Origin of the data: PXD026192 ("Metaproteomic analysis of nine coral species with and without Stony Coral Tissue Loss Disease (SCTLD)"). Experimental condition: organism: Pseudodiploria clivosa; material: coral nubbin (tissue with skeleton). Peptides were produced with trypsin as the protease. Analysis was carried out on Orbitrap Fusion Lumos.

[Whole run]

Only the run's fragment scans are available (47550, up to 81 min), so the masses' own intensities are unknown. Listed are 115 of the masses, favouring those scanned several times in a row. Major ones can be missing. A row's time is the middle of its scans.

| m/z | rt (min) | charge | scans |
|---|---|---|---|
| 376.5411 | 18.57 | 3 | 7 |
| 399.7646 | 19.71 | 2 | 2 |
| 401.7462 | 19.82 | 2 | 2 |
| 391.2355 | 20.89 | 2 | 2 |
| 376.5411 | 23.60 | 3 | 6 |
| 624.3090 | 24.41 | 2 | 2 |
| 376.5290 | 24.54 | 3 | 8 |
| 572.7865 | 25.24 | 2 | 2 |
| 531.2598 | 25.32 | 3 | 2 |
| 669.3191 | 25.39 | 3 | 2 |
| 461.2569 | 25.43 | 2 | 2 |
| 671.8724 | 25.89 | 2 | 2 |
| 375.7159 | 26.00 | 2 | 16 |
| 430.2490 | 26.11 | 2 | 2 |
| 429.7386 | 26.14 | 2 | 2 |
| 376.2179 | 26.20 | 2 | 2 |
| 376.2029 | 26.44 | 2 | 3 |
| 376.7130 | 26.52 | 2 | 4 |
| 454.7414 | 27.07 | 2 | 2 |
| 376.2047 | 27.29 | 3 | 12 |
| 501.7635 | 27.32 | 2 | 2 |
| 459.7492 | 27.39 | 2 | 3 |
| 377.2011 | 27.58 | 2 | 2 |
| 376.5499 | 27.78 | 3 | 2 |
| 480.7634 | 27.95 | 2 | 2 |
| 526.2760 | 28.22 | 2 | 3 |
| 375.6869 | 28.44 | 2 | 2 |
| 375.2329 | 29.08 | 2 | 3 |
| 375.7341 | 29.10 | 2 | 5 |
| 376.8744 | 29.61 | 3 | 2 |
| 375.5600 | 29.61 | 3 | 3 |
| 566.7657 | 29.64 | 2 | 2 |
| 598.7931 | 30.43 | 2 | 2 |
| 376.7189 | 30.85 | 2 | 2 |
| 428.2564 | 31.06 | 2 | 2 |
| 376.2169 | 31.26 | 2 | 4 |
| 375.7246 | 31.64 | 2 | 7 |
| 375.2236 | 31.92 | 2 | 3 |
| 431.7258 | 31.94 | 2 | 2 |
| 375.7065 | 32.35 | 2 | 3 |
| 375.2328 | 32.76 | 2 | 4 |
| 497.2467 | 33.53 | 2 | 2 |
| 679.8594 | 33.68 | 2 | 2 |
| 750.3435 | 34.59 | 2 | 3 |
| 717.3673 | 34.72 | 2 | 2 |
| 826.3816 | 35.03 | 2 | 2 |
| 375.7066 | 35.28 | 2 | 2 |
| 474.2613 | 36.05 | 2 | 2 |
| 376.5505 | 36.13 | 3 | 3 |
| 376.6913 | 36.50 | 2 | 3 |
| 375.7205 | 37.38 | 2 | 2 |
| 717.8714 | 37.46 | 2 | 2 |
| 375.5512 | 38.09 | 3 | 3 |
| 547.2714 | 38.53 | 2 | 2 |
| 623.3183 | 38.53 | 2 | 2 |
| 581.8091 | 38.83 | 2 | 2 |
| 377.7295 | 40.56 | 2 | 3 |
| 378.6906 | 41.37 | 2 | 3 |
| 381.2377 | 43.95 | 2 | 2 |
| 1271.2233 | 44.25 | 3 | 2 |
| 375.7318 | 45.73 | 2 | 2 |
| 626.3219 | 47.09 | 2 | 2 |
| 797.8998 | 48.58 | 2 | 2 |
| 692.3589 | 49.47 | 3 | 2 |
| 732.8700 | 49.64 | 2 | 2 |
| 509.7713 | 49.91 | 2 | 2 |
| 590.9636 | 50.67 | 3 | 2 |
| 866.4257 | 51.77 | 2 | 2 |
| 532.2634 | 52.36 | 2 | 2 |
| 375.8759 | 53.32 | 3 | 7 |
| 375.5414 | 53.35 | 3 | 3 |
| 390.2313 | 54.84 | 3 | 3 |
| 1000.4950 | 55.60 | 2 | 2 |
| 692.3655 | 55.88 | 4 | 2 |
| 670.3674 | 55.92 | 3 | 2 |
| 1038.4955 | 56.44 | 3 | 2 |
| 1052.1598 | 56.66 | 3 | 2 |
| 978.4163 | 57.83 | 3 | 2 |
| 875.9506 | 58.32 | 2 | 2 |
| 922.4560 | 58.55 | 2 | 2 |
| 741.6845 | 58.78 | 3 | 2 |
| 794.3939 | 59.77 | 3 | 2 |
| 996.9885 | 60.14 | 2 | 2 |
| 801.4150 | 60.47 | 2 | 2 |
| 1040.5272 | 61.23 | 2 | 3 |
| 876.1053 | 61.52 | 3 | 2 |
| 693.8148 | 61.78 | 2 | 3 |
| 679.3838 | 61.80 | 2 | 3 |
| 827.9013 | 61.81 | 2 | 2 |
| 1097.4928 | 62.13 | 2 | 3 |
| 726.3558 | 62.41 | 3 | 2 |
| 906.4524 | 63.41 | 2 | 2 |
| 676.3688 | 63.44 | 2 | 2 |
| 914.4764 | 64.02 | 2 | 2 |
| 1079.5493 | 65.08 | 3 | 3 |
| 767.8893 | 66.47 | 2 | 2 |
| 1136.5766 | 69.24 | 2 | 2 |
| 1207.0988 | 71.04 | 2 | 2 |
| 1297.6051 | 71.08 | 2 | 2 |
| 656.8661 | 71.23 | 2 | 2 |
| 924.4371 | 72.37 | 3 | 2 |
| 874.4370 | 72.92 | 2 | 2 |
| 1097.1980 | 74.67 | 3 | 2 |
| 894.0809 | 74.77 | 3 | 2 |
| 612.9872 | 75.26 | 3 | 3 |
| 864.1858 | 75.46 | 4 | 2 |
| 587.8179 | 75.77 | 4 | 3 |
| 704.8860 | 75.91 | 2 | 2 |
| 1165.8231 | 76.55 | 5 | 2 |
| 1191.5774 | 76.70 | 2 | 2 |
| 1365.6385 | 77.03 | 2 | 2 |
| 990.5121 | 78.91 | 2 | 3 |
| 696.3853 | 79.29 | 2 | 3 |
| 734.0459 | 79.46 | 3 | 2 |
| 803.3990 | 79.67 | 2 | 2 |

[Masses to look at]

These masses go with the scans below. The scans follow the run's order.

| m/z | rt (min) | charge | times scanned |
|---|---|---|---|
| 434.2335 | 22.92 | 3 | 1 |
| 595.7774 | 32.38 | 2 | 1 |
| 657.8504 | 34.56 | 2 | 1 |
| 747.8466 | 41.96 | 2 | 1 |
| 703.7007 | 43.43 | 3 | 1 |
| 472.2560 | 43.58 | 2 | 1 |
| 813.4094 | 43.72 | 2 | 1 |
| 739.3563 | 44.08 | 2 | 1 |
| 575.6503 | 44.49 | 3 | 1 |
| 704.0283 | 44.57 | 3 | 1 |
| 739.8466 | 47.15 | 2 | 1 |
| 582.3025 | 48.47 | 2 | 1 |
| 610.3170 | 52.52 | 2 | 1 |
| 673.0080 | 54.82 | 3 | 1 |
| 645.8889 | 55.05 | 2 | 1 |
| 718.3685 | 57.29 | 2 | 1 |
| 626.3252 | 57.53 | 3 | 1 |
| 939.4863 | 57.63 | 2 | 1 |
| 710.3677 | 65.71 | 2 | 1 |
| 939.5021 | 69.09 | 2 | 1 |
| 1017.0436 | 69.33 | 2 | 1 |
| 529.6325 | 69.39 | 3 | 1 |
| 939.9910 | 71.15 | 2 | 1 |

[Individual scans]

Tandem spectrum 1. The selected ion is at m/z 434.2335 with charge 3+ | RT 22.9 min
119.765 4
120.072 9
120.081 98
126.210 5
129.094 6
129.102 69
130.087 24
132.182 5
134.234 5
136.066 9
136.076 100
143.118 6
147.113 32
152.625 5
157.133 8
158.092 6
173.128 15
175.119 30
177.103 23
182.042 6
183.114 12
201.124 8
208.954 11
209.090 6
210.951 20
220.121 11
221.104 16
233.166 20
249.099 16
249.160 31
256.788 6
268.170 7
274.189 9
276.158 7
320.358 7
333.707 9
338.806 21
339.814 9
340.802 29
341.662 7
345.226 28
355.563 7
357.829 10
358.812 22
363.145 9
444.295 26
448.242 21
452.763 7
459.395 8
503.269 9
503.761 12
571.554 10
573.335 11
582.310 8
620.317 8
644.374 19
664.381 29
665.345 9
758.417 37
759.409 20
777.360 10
Proposed sequence: YIQHNAEVAVR via the M+1 peak
Confidence: near certain, 99%
Peak assignments: 136.08 is immonium Y | 158.09 is y1-17 | 175.12 is y1 | 249.16 is a2 | 274.19 is y2 | 345.23 is y3 | 444.30 is y4 | 448.24 is y8(2+) | 503.27 is y9-18(2+) | 503.76 is y9-17(2+) | 573.34 is y5 | 644.37 is y6 | 758.42 is y7

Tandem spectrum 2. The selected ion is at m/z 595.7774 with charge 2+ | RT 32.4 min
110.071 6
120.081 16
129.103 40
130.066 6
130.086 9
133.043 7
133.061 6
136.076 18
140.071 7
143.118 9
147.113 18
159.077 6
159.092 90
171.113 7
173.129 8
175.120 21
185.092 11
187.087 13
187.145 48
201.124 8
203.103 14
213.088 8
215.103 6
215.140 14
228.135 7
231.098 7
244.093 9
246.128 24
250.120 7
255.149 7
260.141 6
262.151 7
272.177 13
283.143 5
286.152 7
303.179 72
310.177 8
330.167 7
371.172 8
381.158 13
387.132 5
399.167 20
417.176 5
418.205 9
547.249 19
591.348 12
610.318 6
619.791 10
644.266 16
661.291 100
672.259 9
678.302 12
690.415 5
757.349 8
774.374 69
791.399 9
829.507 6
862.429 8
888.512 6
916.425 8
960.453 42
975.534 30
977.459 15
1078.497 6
Proposed sequence: ETWLNEN(deam)QR
Confidence: near certain, 99%
Peak assignments: 159.09 is immonium W | 175.12 is y1 | 203.10 is a2 | 213.09 is b2-18 | 228.14 is int LN | 231.10 is b2 | 244.09 is int NE | 286.15 is y2-17 | 303.18 is y2 | 399.17 is b3-18 | 417.18 is b3 | 418.21 is y3 | 547.25 is y4 | 644.27 is y5-17 | 661.29 is y5 | 757.35 is y6-17 | 774.37 is y6 | 960.45 is y7

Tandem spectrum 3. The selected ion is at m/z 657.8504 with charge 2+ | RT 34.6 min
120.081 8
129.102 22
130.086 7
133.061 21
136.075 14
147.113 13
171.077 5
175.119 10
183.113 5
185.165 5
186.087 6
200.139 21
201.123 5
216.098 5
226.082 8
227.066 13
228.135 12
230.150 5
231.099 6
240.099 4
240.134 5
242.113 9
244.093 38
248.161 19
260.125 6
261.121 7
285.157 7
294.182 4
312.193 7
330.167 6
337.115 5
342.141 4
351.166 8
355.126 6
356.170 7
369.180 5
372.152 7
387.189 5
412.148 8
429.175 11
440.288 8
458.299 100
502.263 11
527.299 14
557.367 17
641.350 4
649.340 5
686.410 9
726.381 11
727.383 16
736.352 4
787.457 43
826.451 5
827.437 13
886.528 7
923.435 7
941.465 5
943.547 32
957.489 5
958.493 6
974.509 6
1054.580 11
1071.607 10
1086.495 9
Proposed sequence: N(deam)QQGVTEVPLTK
Confidence: likely, 80%
Other possibilities: NQ(deam)QGVTEVPLTK (long shot, 15%)
The doubt is over which residue is modified.
Peak assignments (best match): 129.10 is y1-18 | 130.09 is y1-17 | 147.11 is y1 | 183.11 is int VT-18 | 186.09 is int QG | 201.12 is int VT | 216.10 is a2 | 226.08 is b2-18 | 227.07 is b2-17 | 230.15 is y2-18 | 231.10 is int TE | 244.09 is b2 | 248.16 is y2 | 285.16 is int QGV | 294.18 is int PLT-18 | 312.19 is int PLT | 330.17 is int VTE | 355.13 is b3-17 | 372.15 is b3 | 387.19 is int GVTE | 412.15 is b4-17 | 429.18 is b4 | 440.29 is y4-18 | 458.30 is y4 | 527.30 is y10-18(2+) | 557.37 is y5 | 649.34 is parent-17(2+) | 686.41 is y6 | 787.46 is y7 | 886.53 is y8 | 943.55 is y9 | 1054.58 is y10-17 | 1071.61 is y10

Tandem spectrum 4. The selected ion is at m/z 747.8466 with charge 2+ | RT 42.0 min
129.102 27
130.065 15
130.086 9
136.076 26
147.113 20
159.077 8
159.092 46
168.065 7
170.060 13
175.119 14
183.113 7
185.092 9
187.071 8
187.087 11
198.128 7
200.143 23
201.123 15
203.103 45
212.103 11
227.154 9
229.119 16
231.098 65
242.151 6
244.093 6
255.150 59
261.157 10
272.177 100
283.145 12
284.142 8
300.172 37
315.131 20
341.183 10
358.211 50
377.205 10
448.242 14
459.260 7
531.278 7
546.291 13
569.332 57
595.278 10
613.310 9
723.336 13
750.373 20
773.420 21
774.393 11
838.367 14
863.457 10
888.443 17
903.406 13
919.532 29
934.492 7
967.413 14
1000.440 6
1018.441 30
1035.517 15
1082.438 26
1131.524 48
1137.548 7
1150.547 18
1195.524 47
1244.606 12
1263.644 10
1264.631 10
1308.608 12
Proposed sequence: WLLN(deam)EDQM(ox)ATEK
Confidence: near certain, 99%
Peak assignments: 129.10 is y1-18 | 130.09 is y1-17 | 147.11 is y1 | 159.09 is immonium W | 272.18 is a2 | 300.17 is b2 | 377.21 is y3 | 448.24 is y4 | 531.28 is y5-64 | 595.28 is y5 | 723.34 is y6 | 838.37 is y7 | 903.41 is y8-64 | 967.41 is y8 | 1018.44 is y9-64 | 1082.44 is y9 | 1131.52 is y10-64 | 1195.52 is y10 | 1244.61 is y11-64 | 1308.61 is y11

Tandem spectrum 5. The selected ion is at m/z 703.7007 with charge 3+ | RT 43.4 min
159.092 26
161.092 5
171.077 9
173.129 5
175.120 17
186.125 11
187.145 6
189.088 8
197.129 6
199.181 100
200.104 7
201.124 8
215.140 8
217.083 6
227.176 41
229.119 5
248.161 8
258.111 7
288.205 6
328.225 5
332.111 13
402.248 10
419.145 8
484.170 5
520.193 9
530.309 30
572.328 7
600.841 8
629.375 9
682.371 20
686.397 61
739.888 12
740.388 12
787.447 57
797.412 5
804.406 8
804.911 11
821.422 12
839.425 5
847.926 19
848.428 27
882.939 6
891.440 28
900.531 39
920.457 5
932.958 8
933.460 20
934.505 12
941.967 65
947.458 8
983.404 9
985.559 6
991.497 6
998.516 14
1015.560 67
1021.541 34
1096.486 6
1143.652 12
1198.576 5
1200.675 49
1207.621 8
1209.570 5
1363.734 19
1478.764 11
Proposed sequence: LLTSSEDYGKDLTGVQNLR
Confidence: near certain, 99%
Peak assignments: 161.09 is int TS-28 | 171.08 is int TS-18 | 175.12 is y1 | 186.13 is int GK | 187.15 is int LT-28 | 189.09 is int TS | 197.13 is int LT-18 | 199.18 is a2 | 201.12 is int DL-28 | 215.14 is int LT | 217.08 is int SE | 227.18 is b2 | 229.12 is int DL | 288.21 is y2 | 328.23 is b3 | 332.11 is int SED | 402.25 is y3 | 419.15 is int SSED | 530.31 is y4 | 572.33 is y10(2+) | 600.84 is y11(2+) | 629.38 is y5 | 682.37 is y12(2+) | 686.40 is y6 | 739.89 is y13(2+) | 740.39 is y13(2+) 13C | 787.45 is y7 | 804.41 is y14(2+) | 804.91 is y14(2+) 13C | 847.93 is y15(2+) | 848.43 is y15(2+) 13C | 891.44 is y16(2+) | 900.53 is y8 | 932.96 is y17-18(2+) | 933.46 is y17-17(2+) | 941.97 is y17(2+) | 998.52 is y18(2+) | 1015.56 is y9 | 1143.65 is y10 | 1200.68 is y11 | 1209.57 is b11 | 1363.73 is y12 | 1478.76 is y13

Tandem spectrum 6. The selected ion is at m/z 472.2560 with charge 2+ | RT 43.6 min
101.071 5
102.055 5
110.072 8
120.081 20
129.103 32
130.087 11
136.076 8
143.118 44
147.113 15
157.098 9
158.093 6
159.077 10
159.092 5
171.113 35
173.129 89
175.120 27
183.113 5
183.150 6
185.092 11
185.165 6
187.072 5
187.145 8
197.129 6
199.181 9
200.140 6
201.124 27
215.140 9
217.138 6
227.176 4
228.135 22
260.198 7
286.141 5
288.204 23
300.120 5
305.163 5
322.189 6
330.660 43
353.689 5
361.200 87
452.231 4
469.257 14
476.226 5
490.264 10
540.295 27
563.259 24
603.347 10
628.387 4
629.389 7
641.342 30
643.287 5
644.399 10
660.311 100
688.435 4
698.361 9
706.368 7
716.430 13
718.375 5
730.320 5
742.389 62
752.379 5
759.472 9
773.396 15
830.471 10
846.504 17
Proposed sequence: GILPSN(deam)WR
Confidence: near certain, 99%
Peak assignments: 143.12 is a2 | 158.09 is y1-17 | 159.09 is immonium W | 171.11 is b2 | 175.12 is y1 | 300.12 is int PSN(deam) | 330.66 is y5(2+) | 361.20 is y2 | 476.23 is y3 | 563.26 is y4 | 643.29 is y5-17 | 660.31 is y5 | 773.40 is y6

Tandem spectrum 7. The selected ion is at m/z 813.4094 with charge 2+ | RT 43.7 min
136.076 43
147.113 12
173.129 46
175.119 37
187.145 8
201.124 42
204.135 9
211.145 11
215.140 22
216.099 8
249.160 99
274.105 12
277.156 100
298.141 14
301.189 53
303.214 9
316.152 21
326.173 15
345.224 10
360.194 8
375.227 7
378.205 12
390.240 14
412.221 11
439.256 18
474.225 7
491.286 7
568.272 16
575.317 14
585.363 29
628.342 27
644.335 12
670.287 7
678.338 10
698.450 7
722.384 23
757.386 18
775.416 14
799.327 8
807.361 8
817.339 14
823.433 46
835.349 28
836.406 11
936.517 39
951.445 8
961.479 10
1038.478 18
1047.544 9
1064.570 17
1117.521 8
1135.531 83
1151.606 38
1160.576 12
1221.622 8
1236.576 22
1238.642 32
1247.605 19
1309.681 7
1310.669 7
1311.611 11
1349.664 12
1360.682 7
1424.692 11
Proposed sequence: IYLTPSDGTTFEPGK
Confidence: near certain, 99%
Peak assignments: 136.08 is immonium Y | 147.11 is y1 | 187.15 is int LT-28 | 204.14 is y2 | 215.14 is int LT | 249.16 is a2 | 274.11 is int DGT | 277.16 is b2 | 301.19 is y3 | 360.19 is int YLT-18 | 378.21 is int YLT | 390.24 is b3 | 412.22 is y4-18 | 491.29 is b4 | 568.27 is y11(2+) | 951.45 is y9 | 1038.48 is y10 | 1117.52 is y11-18 | 1135.53 is y11 | 1236.58 is y12 | 1349.66 is y13

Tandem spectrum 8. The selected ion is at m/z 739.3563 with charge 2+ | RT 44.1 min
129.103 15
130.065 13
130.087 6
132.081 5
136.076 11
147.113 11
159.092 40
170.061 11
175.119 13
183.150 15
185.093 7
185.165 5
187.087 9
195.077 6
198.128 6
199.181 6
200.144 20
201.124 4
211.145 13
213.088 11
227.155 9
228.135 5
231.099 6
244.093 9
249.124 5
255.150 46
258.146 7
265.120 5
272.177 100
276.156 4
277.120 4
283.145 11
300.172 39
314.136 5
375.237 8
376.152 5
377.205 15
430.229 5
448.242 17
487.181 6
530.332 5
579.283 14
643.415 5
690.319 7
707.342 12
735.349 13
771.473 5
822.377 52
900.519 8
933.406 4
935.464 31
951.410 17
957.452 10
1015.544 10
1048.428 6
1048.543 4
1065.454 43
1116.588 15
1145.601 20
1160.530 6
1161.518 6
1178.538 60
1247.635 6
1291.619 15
Against scan 4, the neutral mass is about 16.98 Da lighter. Recurring here: scan 4's b2, y1, y3 and y4. Moved by the same mass: scan 4's y9 to 1065.45, y10 to 1178.54, y11 to 1291.62.
Proposed sequence: WLLNEDQMATEK
Confidence: near certain, 99%
Peak assignments: 129.10 is y1-18 | 130.09 is y1-17 | 147.11 is y1 | 159.09 is immonium W | 213.09 is int TE-18 | 228.14 is int LN | 231.10 is int TE | 244.09 is int NE | 258.15 is y2-18 | 272.18 is a2 | 276.16 is y2 | 300.17 is b2 | 377.21 is y3 | 430.23 is y4-18 | 448.24 is y4 | 487.18 is int NEDQ | 579.28 is y5 | 690.32 is y6-17 | 707.34 is y6 | 822.38 is y7 | 933.41 is y8-18 | 951.41 is y8 | 1048.43 is y9-17 | 1065.45 is y9 | 1160.53 is y10-18 | 1161.52 is y10-17 | 1178.54 is y10 | 1291.62 is y11

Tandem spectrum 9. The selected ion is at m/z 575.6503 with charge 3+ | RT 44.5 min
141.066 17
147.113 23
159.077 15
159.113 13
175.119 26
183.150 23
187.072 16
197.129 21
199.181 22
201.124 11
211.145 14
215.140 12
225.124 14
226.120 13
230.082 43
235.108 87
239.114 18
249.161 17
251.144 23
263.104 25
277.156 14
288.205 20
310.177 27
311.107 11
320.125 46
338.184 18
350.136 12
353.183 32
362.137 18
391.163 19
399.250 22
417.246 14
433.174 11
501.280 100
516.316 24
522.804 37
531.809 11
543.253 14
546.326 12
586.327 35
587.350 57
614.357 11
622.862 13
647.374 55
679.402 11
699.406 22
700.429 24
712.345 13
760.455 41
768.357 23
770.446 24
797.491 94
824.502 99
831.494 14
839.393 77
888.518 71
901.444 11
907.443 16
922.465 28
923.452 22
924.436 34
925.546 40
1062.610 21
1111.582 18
Proposed sequence: ADYITVHTPLIPQTR
Confidence: near certain, 99%
Peak assignments: 159.08 is a2 | 175.12 is y1 | 187.07 is b2 | 251.14 is y4(2+) | 338.18 is int TVH | 350.14 is b3 | 501.28 is y4 | 522.80 is y9-18(2+) | 531.81 is y9(2+) | 622.86 is y11-18(2+) | 679.40 is y12-18(2+) | 824.50 is y7 | 901.44 is b8 | 925.55 is y8 | 1062.61 is y9 | 1111.58 is b10

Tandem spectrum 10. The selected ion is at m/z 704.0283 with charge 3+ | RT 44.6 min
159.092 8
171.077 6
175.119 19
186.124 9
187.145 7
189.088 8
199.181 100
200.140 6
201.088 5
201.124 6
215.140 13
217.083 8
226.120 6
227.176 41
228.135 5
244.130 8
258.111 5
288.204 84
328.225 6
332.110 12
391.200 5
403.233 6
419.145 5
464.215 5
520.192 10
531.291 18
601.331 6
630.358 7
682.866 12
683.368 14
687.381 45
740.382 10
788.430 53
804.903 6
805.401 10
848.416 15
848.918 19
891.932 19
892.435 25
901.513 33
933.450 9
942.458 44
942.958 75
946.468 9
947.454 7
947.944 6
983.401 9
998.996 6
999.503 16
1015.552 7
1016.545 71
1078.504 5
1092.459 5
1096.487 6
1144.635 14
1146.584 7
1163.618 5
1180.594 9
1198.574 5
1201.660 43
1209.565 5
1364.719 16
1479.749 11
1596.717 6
Relative to scan 5, this peptide measures about 0.98 Da heavier. Shared peaks include that scan's b2, b3, b11, y1 and y2. Shifted by that mass: that scan's y3 to 403.23, y4 to 531.29, y5 to 630.36, y6 to 687.38, y7 to 788.43.
Proposed sequence: LLTSSEDYGKDLTGVQN(deam)LR
Confidence: near certain, 99%
Peak assignments: 171.08 is int TS-18 | 175.12 is y1 | 186.12 is int GK | 187.15 is int LT-28 | 189.09 is int TS | 199.18 is a2 | 200.14 is int VQ-28 | 215.14 is int LT | 217.08 is int SE | 227.18 is b2 | 228.14 is int VQ | 244.13 is int KD | 288.20 is y2 | 328.23 is b3 | 332.11 is int SED | 403.23 is y3 | 419.15 is int SSED | 464.22 is int DYGK | 531.29 is y4 | 601.33 is y11(2+) | 630.36 is y5 | 682.87 is y12(2+) | 683.37 is y12(2+) 13C | 687.38 is y6 | 740.38 is y13(2+) | 788.43 is y7 | 804.90 is y14(2+) | 805.40 is y14(2+) 13C | 848.42 is y15(2+) | 848.92 is y15(2+) 13C | 891.93 is y16(2+) | 892.44 is y16(2+) 13C | 901.51 is y8 | 933.45 is y17-18(2+) | 942.46 is y17(2+) | 942.96 is y17(2+) 13C | 999.00 is y18(2+) | 1016.55 is y9 | 1144.64 is y10 | 1201.66 is y11 | 1209.57 is b11 | 1364.72 is y12 | 1479.75 is y13

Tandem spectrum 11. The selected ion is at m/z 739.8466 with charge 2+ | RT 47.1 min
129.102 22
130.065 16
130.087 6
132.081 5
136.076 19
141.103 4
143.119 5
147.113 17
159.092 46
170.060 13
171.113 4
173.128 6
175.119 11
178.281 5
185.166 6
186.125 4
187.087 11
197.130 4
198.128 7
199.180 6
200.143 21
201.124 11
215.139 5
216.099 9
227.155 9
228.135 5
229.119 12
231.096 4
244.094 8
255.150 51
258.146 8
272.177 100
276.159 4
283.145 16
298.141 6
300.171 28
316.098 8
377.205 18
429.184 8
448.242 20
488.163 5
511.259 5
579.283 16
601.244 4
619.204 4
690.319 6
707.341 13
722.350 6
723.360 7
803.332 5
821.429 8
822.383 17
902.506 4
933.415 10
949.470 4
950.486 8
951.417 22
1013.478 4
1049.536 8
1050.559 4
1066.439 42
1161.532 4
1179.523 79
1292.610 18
Against scan 8, the neutral mass is about 0.98 Da heavier. Recurring here: scan 8's b2, y1, y2, y3, y4, y5, y6 and y8. Shifted by that mass: scan 8's y9 to 1066.44, y10 to 1179.52, y11 to 1292.61.
Proposed sequence: WLLN(deam)EDQMATEK
Confidence: near certain, 99%
Peak assignments: 129.10 is y1-18 | 130.09 is y1-17 | 147.11 is y1 | 159.09 is immonium W | 201.12 is int LN(deam)-28 | 216.10 is int DQ-28 | 229.12 is int LN(deam) | 244.09 is int DQ | 258.15 is y2-18 | 272.18 is a2 | 276.16 is y2 | 300.17 is b2 | 377.21 is y3 | 448.24 is y4 | 488.16 is int N(deam)EDQ | 511.26 is b4-17 | 579.28 is y5 | 690.32 is y6-17 | 707.34 is y6 | 951.42 is y8 | 1066.44 is y9 | 1179.52 is y10 | 1292.61 is y11

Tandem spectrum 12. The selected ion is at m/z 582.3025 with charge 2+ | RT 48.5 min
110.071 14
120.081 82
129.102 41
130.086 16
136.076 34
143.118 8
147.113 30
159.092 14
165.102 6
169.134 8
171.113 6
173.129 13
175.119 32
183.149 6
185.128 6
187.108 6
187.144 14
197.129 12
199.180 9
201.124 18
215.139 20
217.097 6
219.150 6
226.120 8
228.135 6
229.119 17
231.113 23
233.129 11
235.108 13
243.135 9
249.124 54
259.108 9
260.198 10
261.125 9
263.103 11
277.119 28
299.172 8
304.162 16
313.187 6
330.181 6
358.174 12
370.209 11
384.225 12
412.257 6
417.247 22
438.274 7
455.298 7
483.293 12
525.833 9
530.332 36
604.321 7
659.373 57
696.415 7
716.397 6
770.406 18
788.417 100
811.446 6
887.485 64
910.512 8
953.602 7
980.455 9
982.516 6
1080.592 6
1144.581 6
Proposed sequence: EFVEELIER
Confidence: near certain, 99%
Peak assignments: 120.08 is immonium F | 175.12 is y1 | 201.12 is int VE-28 | 215.14 is int EL-28 | 229.12 is int VE | 243.14 is int EL | 249.12 is a2 | 259.11 is b2-18 | 277.12 is b2 | 304.16 is y2 | 358.17 is b3-18 | 417.25 is y3 | 530.33 is y4 | 659.37 is y5 | 770.41 is y6-18 | 788.42 is y6 | 887.49 is y7

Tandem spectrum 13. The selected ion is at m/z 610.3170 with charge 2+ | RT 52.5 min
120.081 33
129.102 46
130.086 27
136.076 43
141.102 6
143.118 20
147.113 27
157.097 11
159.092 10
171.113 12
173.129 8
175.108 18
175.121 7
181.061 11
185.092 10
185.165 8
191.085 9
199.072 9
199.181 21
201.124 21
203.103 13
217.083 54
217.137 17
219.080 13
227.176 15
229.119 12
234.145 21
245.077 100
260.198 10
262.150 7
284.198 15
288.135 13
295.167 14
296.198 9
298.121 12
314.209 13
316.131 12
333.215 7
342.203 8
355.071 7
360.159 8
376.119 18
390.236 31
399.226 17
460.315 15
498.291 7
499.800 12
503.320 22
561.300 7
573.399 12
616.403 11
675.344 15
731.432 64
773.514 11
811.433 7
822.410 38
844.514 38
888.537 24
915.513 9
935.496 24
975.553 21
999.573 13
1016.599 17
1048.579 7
Proposed sequence: unknown

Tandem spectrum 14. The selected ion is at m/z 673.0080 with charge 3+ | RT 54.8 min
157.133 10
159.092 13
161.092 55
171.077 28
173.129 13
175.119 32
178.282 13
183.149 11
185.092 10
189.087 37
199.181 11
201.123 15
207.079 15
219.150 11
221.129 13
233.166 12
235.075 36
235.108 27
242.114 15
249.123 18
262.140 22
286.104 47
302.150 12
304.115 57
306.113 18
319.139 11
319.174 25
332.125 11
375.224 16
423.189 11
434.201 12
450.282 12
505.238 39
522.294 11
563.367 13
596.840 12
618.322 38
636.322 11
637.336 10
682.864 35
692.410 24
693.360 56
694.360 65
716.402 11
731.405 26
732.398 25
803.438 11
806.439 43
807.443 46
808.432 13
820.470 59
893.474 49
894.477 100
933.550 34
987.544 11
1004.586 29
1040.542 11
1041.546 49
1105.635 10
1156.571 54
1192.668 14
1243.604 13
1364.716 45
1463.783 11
Proposed sequence: M(ox)SATFVGN(deam)STAIQELFKR
Confidence: near certain, 98%
Peak assignments: 171.08 is b2-64 | 175.12 is y1 | 207.08 is a2 | 235.08 is b2 | 242.11 is b3-64 | 286.10 is int N(deam)ST-18 | 304.12 is int N(deam)ST | 306.11 is b3 | 450.28 is y3 | 563.37 is y4 | 596.84 is y10(2+) | 682.86 is y12(2+) | 692.41 is y5 | 732.40 is y13(2+) | 803.44 is y6-17 | 820.47 is y6 | 933.55 is y7 | 1004.59 is y8 | 1105.64 is y9 | 1192.67 is y10 | 1364.72 is y12 | 1463.78 is y13

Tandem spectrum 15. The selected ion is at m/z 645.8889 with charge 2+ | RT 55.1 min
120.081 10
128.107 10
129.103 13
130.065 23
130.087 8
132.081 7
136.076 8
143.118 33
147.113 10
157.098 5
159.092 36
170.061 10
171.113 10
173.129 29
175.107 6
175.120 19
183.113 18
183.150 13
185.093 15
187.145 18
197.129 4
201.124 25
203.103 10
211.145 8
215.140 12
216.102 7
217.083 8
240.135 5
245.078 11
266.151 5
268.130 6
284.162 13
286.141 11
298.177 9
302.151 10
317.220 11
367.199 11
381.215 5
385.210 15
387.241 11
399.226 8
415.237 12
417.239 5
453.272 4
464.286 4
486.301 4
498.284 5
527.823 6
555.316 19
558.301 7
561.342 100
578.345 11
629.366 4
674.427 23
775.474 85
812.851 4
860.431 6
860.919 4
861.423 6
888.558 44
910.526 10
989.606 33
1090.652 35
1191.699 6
Proposed sequence: VTTTITLPFGIK
Confidence: near certain, 99%
Peak assignments: 120.08 is immonium F | 129.10 is y1-18 | 130.09 is y1-17 | 143.12 is int GI-28 | 147.11 is y1 | 171.11 is int GI | 173.13 is a2 | 175.11 is int TT-28 | 183.11 is b2-18 | 183.15 is int LP-28 | 185.09 is int TT-18 | 187.15 is int TI-28 | 197.13 is int TI-18 | 201.12 is b2 | 203.10 is int TT | 211.15 is int LP | 215.14 is int TI | 284.16 is b3-18 | 302.15 is int PFG | 317.22 is y3 | 385.21 is b4-18 | 415.24 is int LPFG | 417.24 is int TTTI | 464.29 is y4 | 486.30 is y9-18(2+) | 561.34 is y5 | 674.43 is y6 | 775.47 is y7 | 888.56 is y8 | 989.61 is y9 | 1090.65 is y10 | 1191.70 is y11

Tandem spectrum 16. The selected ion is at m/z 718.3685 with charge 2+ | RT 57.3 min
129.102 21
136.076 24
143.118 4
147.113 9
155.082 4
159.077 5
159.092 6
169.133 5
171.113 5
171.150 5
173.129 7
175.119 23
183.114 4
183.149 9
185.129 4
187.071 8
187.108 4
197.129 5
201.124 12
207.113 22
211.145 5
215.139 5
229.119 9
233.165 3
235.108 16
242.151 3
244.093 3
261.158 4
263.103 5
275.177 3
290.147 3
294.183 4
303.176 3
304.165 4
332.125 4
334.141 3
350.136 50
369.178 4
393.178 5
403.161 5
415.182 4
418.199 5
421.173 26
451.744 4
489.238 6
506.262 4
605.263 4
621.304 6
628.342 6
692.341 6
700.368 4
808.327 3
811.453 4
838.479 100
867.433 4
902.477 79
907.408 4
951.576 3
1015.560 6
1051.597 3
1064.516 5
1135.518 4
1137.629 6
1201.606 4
Proposed sequence: SFDALPLAALM(ox)N(deam)R
Confidence: near certain, 99%
Peak assignments: 159.08 is int DA-28 | 175.12 is y1 | 183.15 is int LP-28 | 185.13 is int AL | 187.07 is int DA | 207.11 is a2 | 211.15 is int LP | 235.11 is b2 | 263.10 is int FD | 290.15 is y2 | 332.13 is b3-18 | 334.14 is int FDA | 350.14 is b3 | 393.18 is a4 | 403.16 is b4-18 | 421.17 is b4 | 451.74 is y8(2+) | 621.30 is y5 | 628.34 is y6-64 | 692.34 is y6 | 838.48 is y8-64 | 902.48 is y8 | 1015.56 is y9 | 1137.63 is y11-64

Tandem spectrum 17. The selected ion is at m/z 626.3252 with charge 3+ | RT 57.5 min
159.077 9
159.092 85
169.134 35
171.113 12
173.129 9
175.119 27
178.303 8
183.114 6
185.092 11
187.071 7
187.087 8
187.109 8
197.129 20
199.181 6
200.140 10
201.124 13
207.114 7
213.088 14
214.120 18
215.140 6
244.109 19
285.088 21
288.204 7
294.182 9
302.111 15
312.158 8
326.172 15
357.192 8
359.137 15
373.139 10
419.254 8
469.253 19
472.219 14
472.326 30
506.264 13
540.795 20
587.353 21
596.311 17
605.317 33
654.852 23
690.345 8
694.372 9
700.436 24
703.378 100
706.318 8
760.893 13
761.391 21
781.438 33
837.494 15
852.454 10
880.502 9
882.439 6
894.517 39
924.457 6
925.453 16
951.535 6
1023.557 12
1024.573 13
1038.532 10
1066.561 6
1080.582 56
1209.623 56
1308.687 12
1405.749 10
Proposed sequence: LGWDPVEGEGHLDALLR
Confidence: near certain, 99%
Peak assignments: 159.08 is int EG-28 | 159.09 is immonium W | 169.13 is int PV-28 | 171.11 is b2 | 175.12 is y1 | 185.09 is int DP-28 | 187.07 is int EG | 197.13 is int PV | 213.09 is int DP | 244.11 is int GW | 288.20 is y2 | 294.18 is y5(2+) | 312.16 is int DPV | 326.17 is int PVE | 357.19 is b3 | 359.14 is int GWD | 373.14 is int EGEG | 419.25 is y7(2+) | 472.22 is b4 | 472.33 is y4 | 540.80 is y10(2+) | 587.35 is y5 | 596.31 is y11-18(2+) | 605.32 is y11(2+) | 654.85 is y12(2+) | 694.37 is y13-18(2+) | 700.44 is y6 | 703.38 is y13(2+) | 760.89 is y14(2+) | 761.39 is y14(2+) 13C | 837.49 is y7 | 882.44 is y16(2+) | 894.52 is y8 | 1023.56 is y9 | 1080.58 is y10 | 1209.62 is y11 | 1308.69 is y12 | 1405.75 is y13

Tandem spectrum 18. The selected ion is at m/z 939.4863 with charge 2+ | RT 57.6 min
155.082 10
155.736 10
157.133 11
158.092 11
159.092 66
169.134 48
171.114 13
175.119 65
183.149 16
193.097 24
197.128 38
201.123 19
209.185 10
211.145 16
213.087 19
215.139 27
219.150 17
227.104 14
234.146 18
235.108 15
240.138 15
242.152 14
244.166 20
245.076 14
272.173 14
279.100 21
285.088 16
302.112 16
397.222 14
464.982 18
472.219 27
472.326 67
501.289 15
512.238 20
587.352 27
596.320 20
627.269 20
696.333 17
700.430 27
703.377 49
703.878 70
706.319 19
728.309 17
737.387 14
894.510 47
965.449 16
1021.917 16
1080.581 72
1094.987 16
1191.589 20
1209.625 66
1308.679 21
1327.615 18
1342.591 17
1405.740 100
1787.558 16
Proposed sequence: LGWDPVEGEGHLDALLR via the M+1 peak
Confidence: near certain, 99%
Peak assignments: 158.09 is y1-17 | 159.09 is immonium W | 169.13 is int PV-28 | 171.11 is b2 | 175.12 is y1 | 197.13 is int PV | 213.09 is int DP | 302.11 is int WD | 472.22 is b4 | 472.33 is y4 | 512.24 is int PVEGE | 587.35 is y5 | 700.43 is y6 | 703.38 is y13(2+) | 703.88 is y13(2+) 13C | 894.51 is y8 | 1080.58 is y10 | 1209.63 is y11 | 1405.74 is y13

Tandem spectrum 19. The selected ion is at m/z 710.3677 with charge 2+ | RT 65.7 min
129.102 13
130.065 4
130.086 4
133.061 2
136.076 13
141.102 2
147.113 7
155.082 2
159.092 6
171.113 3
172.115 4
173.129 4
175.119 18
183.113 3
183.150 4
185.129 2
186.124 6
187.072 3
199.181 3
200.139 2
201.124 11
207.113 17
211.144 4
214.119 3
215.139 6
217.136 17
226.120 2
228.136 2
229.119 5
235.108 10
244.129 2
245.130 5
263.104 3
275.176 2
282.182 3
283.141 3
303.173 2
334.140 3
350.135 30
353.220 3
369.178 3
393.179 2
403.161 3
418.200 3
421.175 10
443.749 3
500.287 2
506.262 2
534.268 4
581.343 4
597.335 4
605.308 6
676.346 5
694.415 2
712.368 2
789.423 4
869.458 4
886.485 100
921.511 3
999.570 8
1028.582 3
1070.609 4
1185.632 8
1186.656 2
Against scan 16, the neutral mass is about 16.00 Da lighter. Shared peaks include that scan's b2, b3, b4 and y1. Moved by the same mass, divided by the ion's charge: that scan's y5 to 605.31, y6 to 676.35, y8(2+) to 443.75.
Proposed sequence: SFDALPLAALMN(deam)R
Confidence: near certain, 98%
Peak assignments: 175.12 is y1 | 183.15 is int LP-28 | 185.13 is int AL | 187.07 is int DA | 207.11 is a2 | 211.14 is int LP | 217.14 is int LM-28 | 235.11 is b2 | 245.13 is int LM | 263.10 is int FD | 282.18 is int ALP | 334.14 is int FDA | 350.14 is b3 | 353.22 is int PLAA | 393.18 is a4 | 403.16 is b4-18 | 421.18 is b4 | 443.75 is y8(2+) | 500.29 is y9(2+) | 534.27 is y4 | 605.31 is y5 | 676.35 is y6 | 789.42 is y7 | 869.46 is y8-17 | 886.49 is b9 | 999.57 is b10 | 1070.61 is y10 | 1185.63 is y11

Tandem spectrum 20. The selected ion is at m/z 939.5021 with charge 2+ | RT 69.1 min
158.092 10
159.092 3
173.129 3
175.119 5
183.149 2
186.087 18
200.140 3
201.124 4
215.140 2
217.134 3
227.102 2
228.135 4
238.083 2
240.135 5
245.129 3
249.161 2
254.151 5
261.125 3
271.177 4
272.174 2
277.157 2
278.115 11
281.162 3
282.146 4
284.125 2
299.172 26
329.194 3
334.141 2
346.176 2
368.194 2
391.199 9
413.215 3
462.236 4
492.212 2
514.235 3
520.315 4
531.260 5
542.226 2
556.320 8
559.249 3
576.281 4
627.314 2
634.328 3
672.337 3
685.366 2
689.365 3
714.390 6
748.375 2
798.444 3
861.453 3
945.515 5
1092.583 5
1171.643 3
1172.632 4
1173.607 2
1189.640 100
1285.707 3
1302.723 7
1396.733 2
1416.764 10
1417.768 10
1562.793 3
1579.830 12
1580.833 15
Proposed sequence: NALYNIPFFLENLGPR
Confidence: near certain, 99%
Peak assignments: 158.09 is a2 | 175.12 is y1 | 186.09 is b2 | 200.14 is int NI-28 | 217.13 is int PF-28 | 228.14 is int NI | 245.13 is int PF | 249.16 is int LY-28 | 271.18 is a3 | 272.17 is y2 | 277.16 is int LY | 278.12 is int YN | 281.16 is b3-18 | 282.15 is b3-17 | 299.17 is b3 | 329.19 is y3 | 391.20 is int LYN | 462.24 is b4 | 556.32 is y5 | 559.25 is b5-17 | 576.28 is b5 | 634.33 is int PFFLE | 672.34 is b6-17 | 685.37 is y6 | 689.37 is b6 | 798.44 is y7 | 945.52 is y8 | 1092.58 is y9 | 1171.64 is y10-18 | 1189.64 is y10 | 1285.71 is y11-17 | 1302.72 is y11 | 1416.76 is y12 | 1417.77 is y12 13C | 1562.79 is y13-17 | 1579.83 is y13 | 1580.83 is y13 13C

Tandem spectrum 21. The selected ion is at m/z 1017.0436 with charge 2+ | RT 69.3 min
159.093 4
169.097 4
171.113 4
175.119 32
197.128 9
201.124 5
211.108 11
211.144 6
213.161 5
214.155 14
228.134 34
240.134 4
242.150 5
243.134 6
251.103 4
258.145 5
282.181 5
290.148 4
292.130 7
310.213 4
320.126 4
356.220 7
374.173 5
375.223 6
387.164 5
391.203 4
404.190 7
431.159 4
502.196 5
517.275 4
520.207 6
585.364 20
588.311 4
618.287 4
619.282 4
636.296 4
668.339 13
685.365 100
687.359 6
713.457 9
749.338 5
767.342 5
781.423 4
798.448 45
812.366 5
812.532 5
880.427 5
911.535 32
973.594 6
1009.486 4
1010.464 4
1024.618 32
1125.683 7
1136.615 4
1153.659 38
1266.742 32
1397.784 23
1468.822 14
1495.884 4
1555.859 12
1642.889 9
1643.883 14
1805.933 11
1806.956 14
Proposed sequence: VQYSSAMLELLLPAIRDN
Confidence: near certain, 99%
Peak assignments: 169.10 is int PA | 211.11 is b2-17 | 211.14 is int LP | 228.13 is b2 | 243.13 is int LE | 251.10 is int YS | 282.18 is int LPA | 292.13 is int QY | 356.22 is int LEL | 374.17 is b3-17 | 387.16 is y3-17 | 404.19 is y3 | 517.28 is y4 | 588.31 is y5 | 618.29 is b6-18 | 636.30 is b6 | 668.34 is y6-17 | 685.37 is y6 | 749.34 is b7-18 | 767.34 is b7 | 781.42 is y7-17 | 798.45 is y7 | 880.43 is b8 | 911.54 is y8 | 1024.62 is y9 | 1153.66 is y10 | 1266.74 is y11 | 1397.78 is y12 | 1468.82 is y13 | 1555.86 is y14 | 1642.89 is y15 | 1643.88 is y15 13C

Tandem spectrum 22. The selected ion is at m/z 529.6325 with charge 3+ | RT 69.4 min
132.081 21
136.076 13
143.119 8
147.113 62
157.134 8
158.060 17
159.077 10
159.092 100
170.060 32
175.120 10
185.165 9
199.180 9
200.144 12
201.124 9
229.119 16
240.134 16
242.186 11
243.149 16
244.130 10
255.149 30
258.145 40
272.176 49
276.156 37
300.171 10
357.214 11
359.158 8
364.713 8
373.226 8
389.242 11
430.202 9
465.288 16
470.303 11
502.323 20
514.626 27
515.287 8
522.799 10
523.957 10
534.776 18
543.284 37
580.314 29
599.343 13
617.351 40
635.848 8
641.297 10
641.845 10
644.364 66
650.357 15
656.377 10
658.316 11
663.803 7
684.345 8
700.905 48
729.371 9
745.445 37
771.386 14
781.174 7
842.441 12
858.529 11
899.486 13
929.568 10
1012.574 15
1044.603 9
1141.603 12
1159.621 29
Proposed sequence: WLKDDALKDLIEK
Confidence: near certain, 99%
Peak assignments: 147.11 is y1 | 159.09 is immonium W | 201.12 is int DL-28 | 229.12 is int DL | 242.19 is int LK | 243.15 is y4-17(2+) | 244.13 is int KD | 258.15 is y2-18 | 272.18 is a2 | 276.16 is y2 | 300.17 is b2 | 357.21 is int LKD | 359.16 is int KDD | 364.71 is y6-17(2+) | 373.23 is y6(2+) | 389.24 is y3 | 465.29 is y8(2+) | 502.32 is y4 | 522.80 is y9(2+) | 523.96 is parent-17(3+) | 534.78 is b9-17(2+) | 580.31 is y10(2+) | 599.34 is y5-18 | 617.35 is y5 | 635.85 is y11-17(2+) | 641.30 is b5-17 | 644.36 is y11(2+) | 656.38 is b11(2+) | 658.32 is b5 | 700.91 is y12(2+) | 745.45 is y6 | 842.44 is b7 | 858.53 is y7 | 929.57 is y8 | 1044.60 is y9 | 1141.60 is y10-18 | 1159.62 is y10

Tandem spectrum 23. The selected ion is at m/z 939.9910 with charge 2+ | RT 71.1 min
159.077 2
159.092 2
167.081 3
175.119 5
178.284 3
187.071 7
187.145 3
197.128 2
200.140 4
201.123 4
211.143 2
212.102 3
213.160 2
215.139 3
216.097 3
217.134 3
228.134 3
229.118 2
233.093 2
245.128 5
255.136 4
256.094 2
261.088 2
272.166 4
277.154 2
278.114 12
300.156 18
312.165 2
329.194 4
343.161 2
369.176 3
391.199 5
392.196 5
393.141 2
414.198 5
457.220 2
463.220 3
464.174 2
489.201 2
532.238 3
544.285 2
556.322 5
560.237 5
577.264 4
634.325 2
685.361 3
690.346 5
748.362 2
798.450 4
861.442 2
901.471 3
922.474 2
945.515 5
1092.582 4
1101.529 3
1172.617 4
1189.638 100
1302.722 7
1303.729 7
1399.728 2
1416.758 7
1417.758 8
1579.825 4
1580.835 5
Compared with scan 20, the neutral mass is about 0.98 Da heavier. Recurring here: scan 20's y6, y7, y8, y9, y10, y11, y12 and y13. Moved by the same mass: that scan's b2 to 187.07, b3 to 300.16, b4 to 463.22, b5 to 577.26, b6 to 690.35.
Proposed sequence: N(deam)ALYNIPFFLENLGPR
Confidence: near certain, 98%
Peak assignments: 159.08 is a2 | 175.12 is y1 | 187.07 is b2 | 200.14 is int NI-28 | 211.14 is int IP | 217.13 is int PF-28 | 228.13 is int NI | 245.13 is int PF | 277.15 is int LY | 278.11 is int YN | 300.16 is b3 | 312.17 is y3-17 | 329.19 is y3 | 391.20 is int LYN | 392.20 is int PFF | 414.20 is int ENLG | 463.22 is b4 | 556.32 is y5 | 560.24 is b5-17 | 577.26 is b5 | 634.33 is int PFFLE | 685.36 is y6 | 690.35 is b6 | 748.36 is int PFFLEN | 798.45 is y7 | 945.52 is y8 | 1092.58 is y9 | 1172.62 is y10-17 | 1189.64 is y10 | 1302.72 is y11 | 1303.73 is y11 13C | 1399.73 is y12-17 | 1416.76 is y12 | 1417.76 is y12 13C | 1579.83 is y13 | 1580.84 is y13 13C

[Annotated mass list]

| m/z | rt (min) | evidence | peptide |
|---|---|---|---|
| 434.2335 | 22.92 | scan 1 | YIQHNAEVAVR via the M+1 peak |
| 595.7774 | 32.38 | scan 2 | ETWLNEN(deam)QR |
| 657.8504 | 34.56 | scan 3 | N(deam)QQGVTEVPLTK (site uncertain) |
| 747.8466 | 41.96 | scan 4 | WLLN(deam)EDQM(ox)ATEK |
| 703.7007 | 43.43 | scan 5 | LLTSSEDYGKDLTGVQNLR |
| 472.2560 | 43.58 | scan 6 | GILPSN(deam)WR |
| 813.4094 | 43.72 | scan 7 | IYLTPSDGTTFEPGK |
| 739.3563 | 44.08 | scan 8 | WLLNEDQMATEK |
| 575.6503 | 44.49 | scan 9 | ADYITVHTPLIPQTR |
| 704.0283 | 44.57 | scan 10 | LLTSSEDYGKDLTGVQN(deam)LR |
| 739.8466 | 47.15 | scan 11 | WLLN(deam)EDQMATEK |
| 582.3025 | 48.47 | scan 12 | EFVEELIER |
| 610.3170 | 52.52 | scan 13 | not assigned |
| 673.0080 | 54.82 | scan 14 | M(ox)SATFVGN(deam)STAIQELFKR |
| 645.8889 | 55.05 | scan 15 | VTTTITLPFGIK |
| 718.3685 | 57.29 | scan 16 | SFDALPLAALM(ox)N(deam)R |
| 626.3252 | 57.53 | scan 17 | LGWDPVEGEGHLDALLR |
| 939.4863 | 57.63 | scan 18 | LGWDPVEGEGHLDALLR via the M+1 peak |
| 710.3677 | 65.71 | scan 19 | SFDALPLAALMN(deam)R |
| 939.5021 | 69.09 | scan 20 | NALYNIPFFLENLGPR |
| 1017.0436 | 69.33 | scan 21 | VQYSSAMLELLLPAIRDN |
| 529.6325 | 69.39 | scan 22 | WLKDDALKDLIEK |
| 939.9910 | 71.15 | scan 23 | N(deam)ALYNIPFFLENLGPR |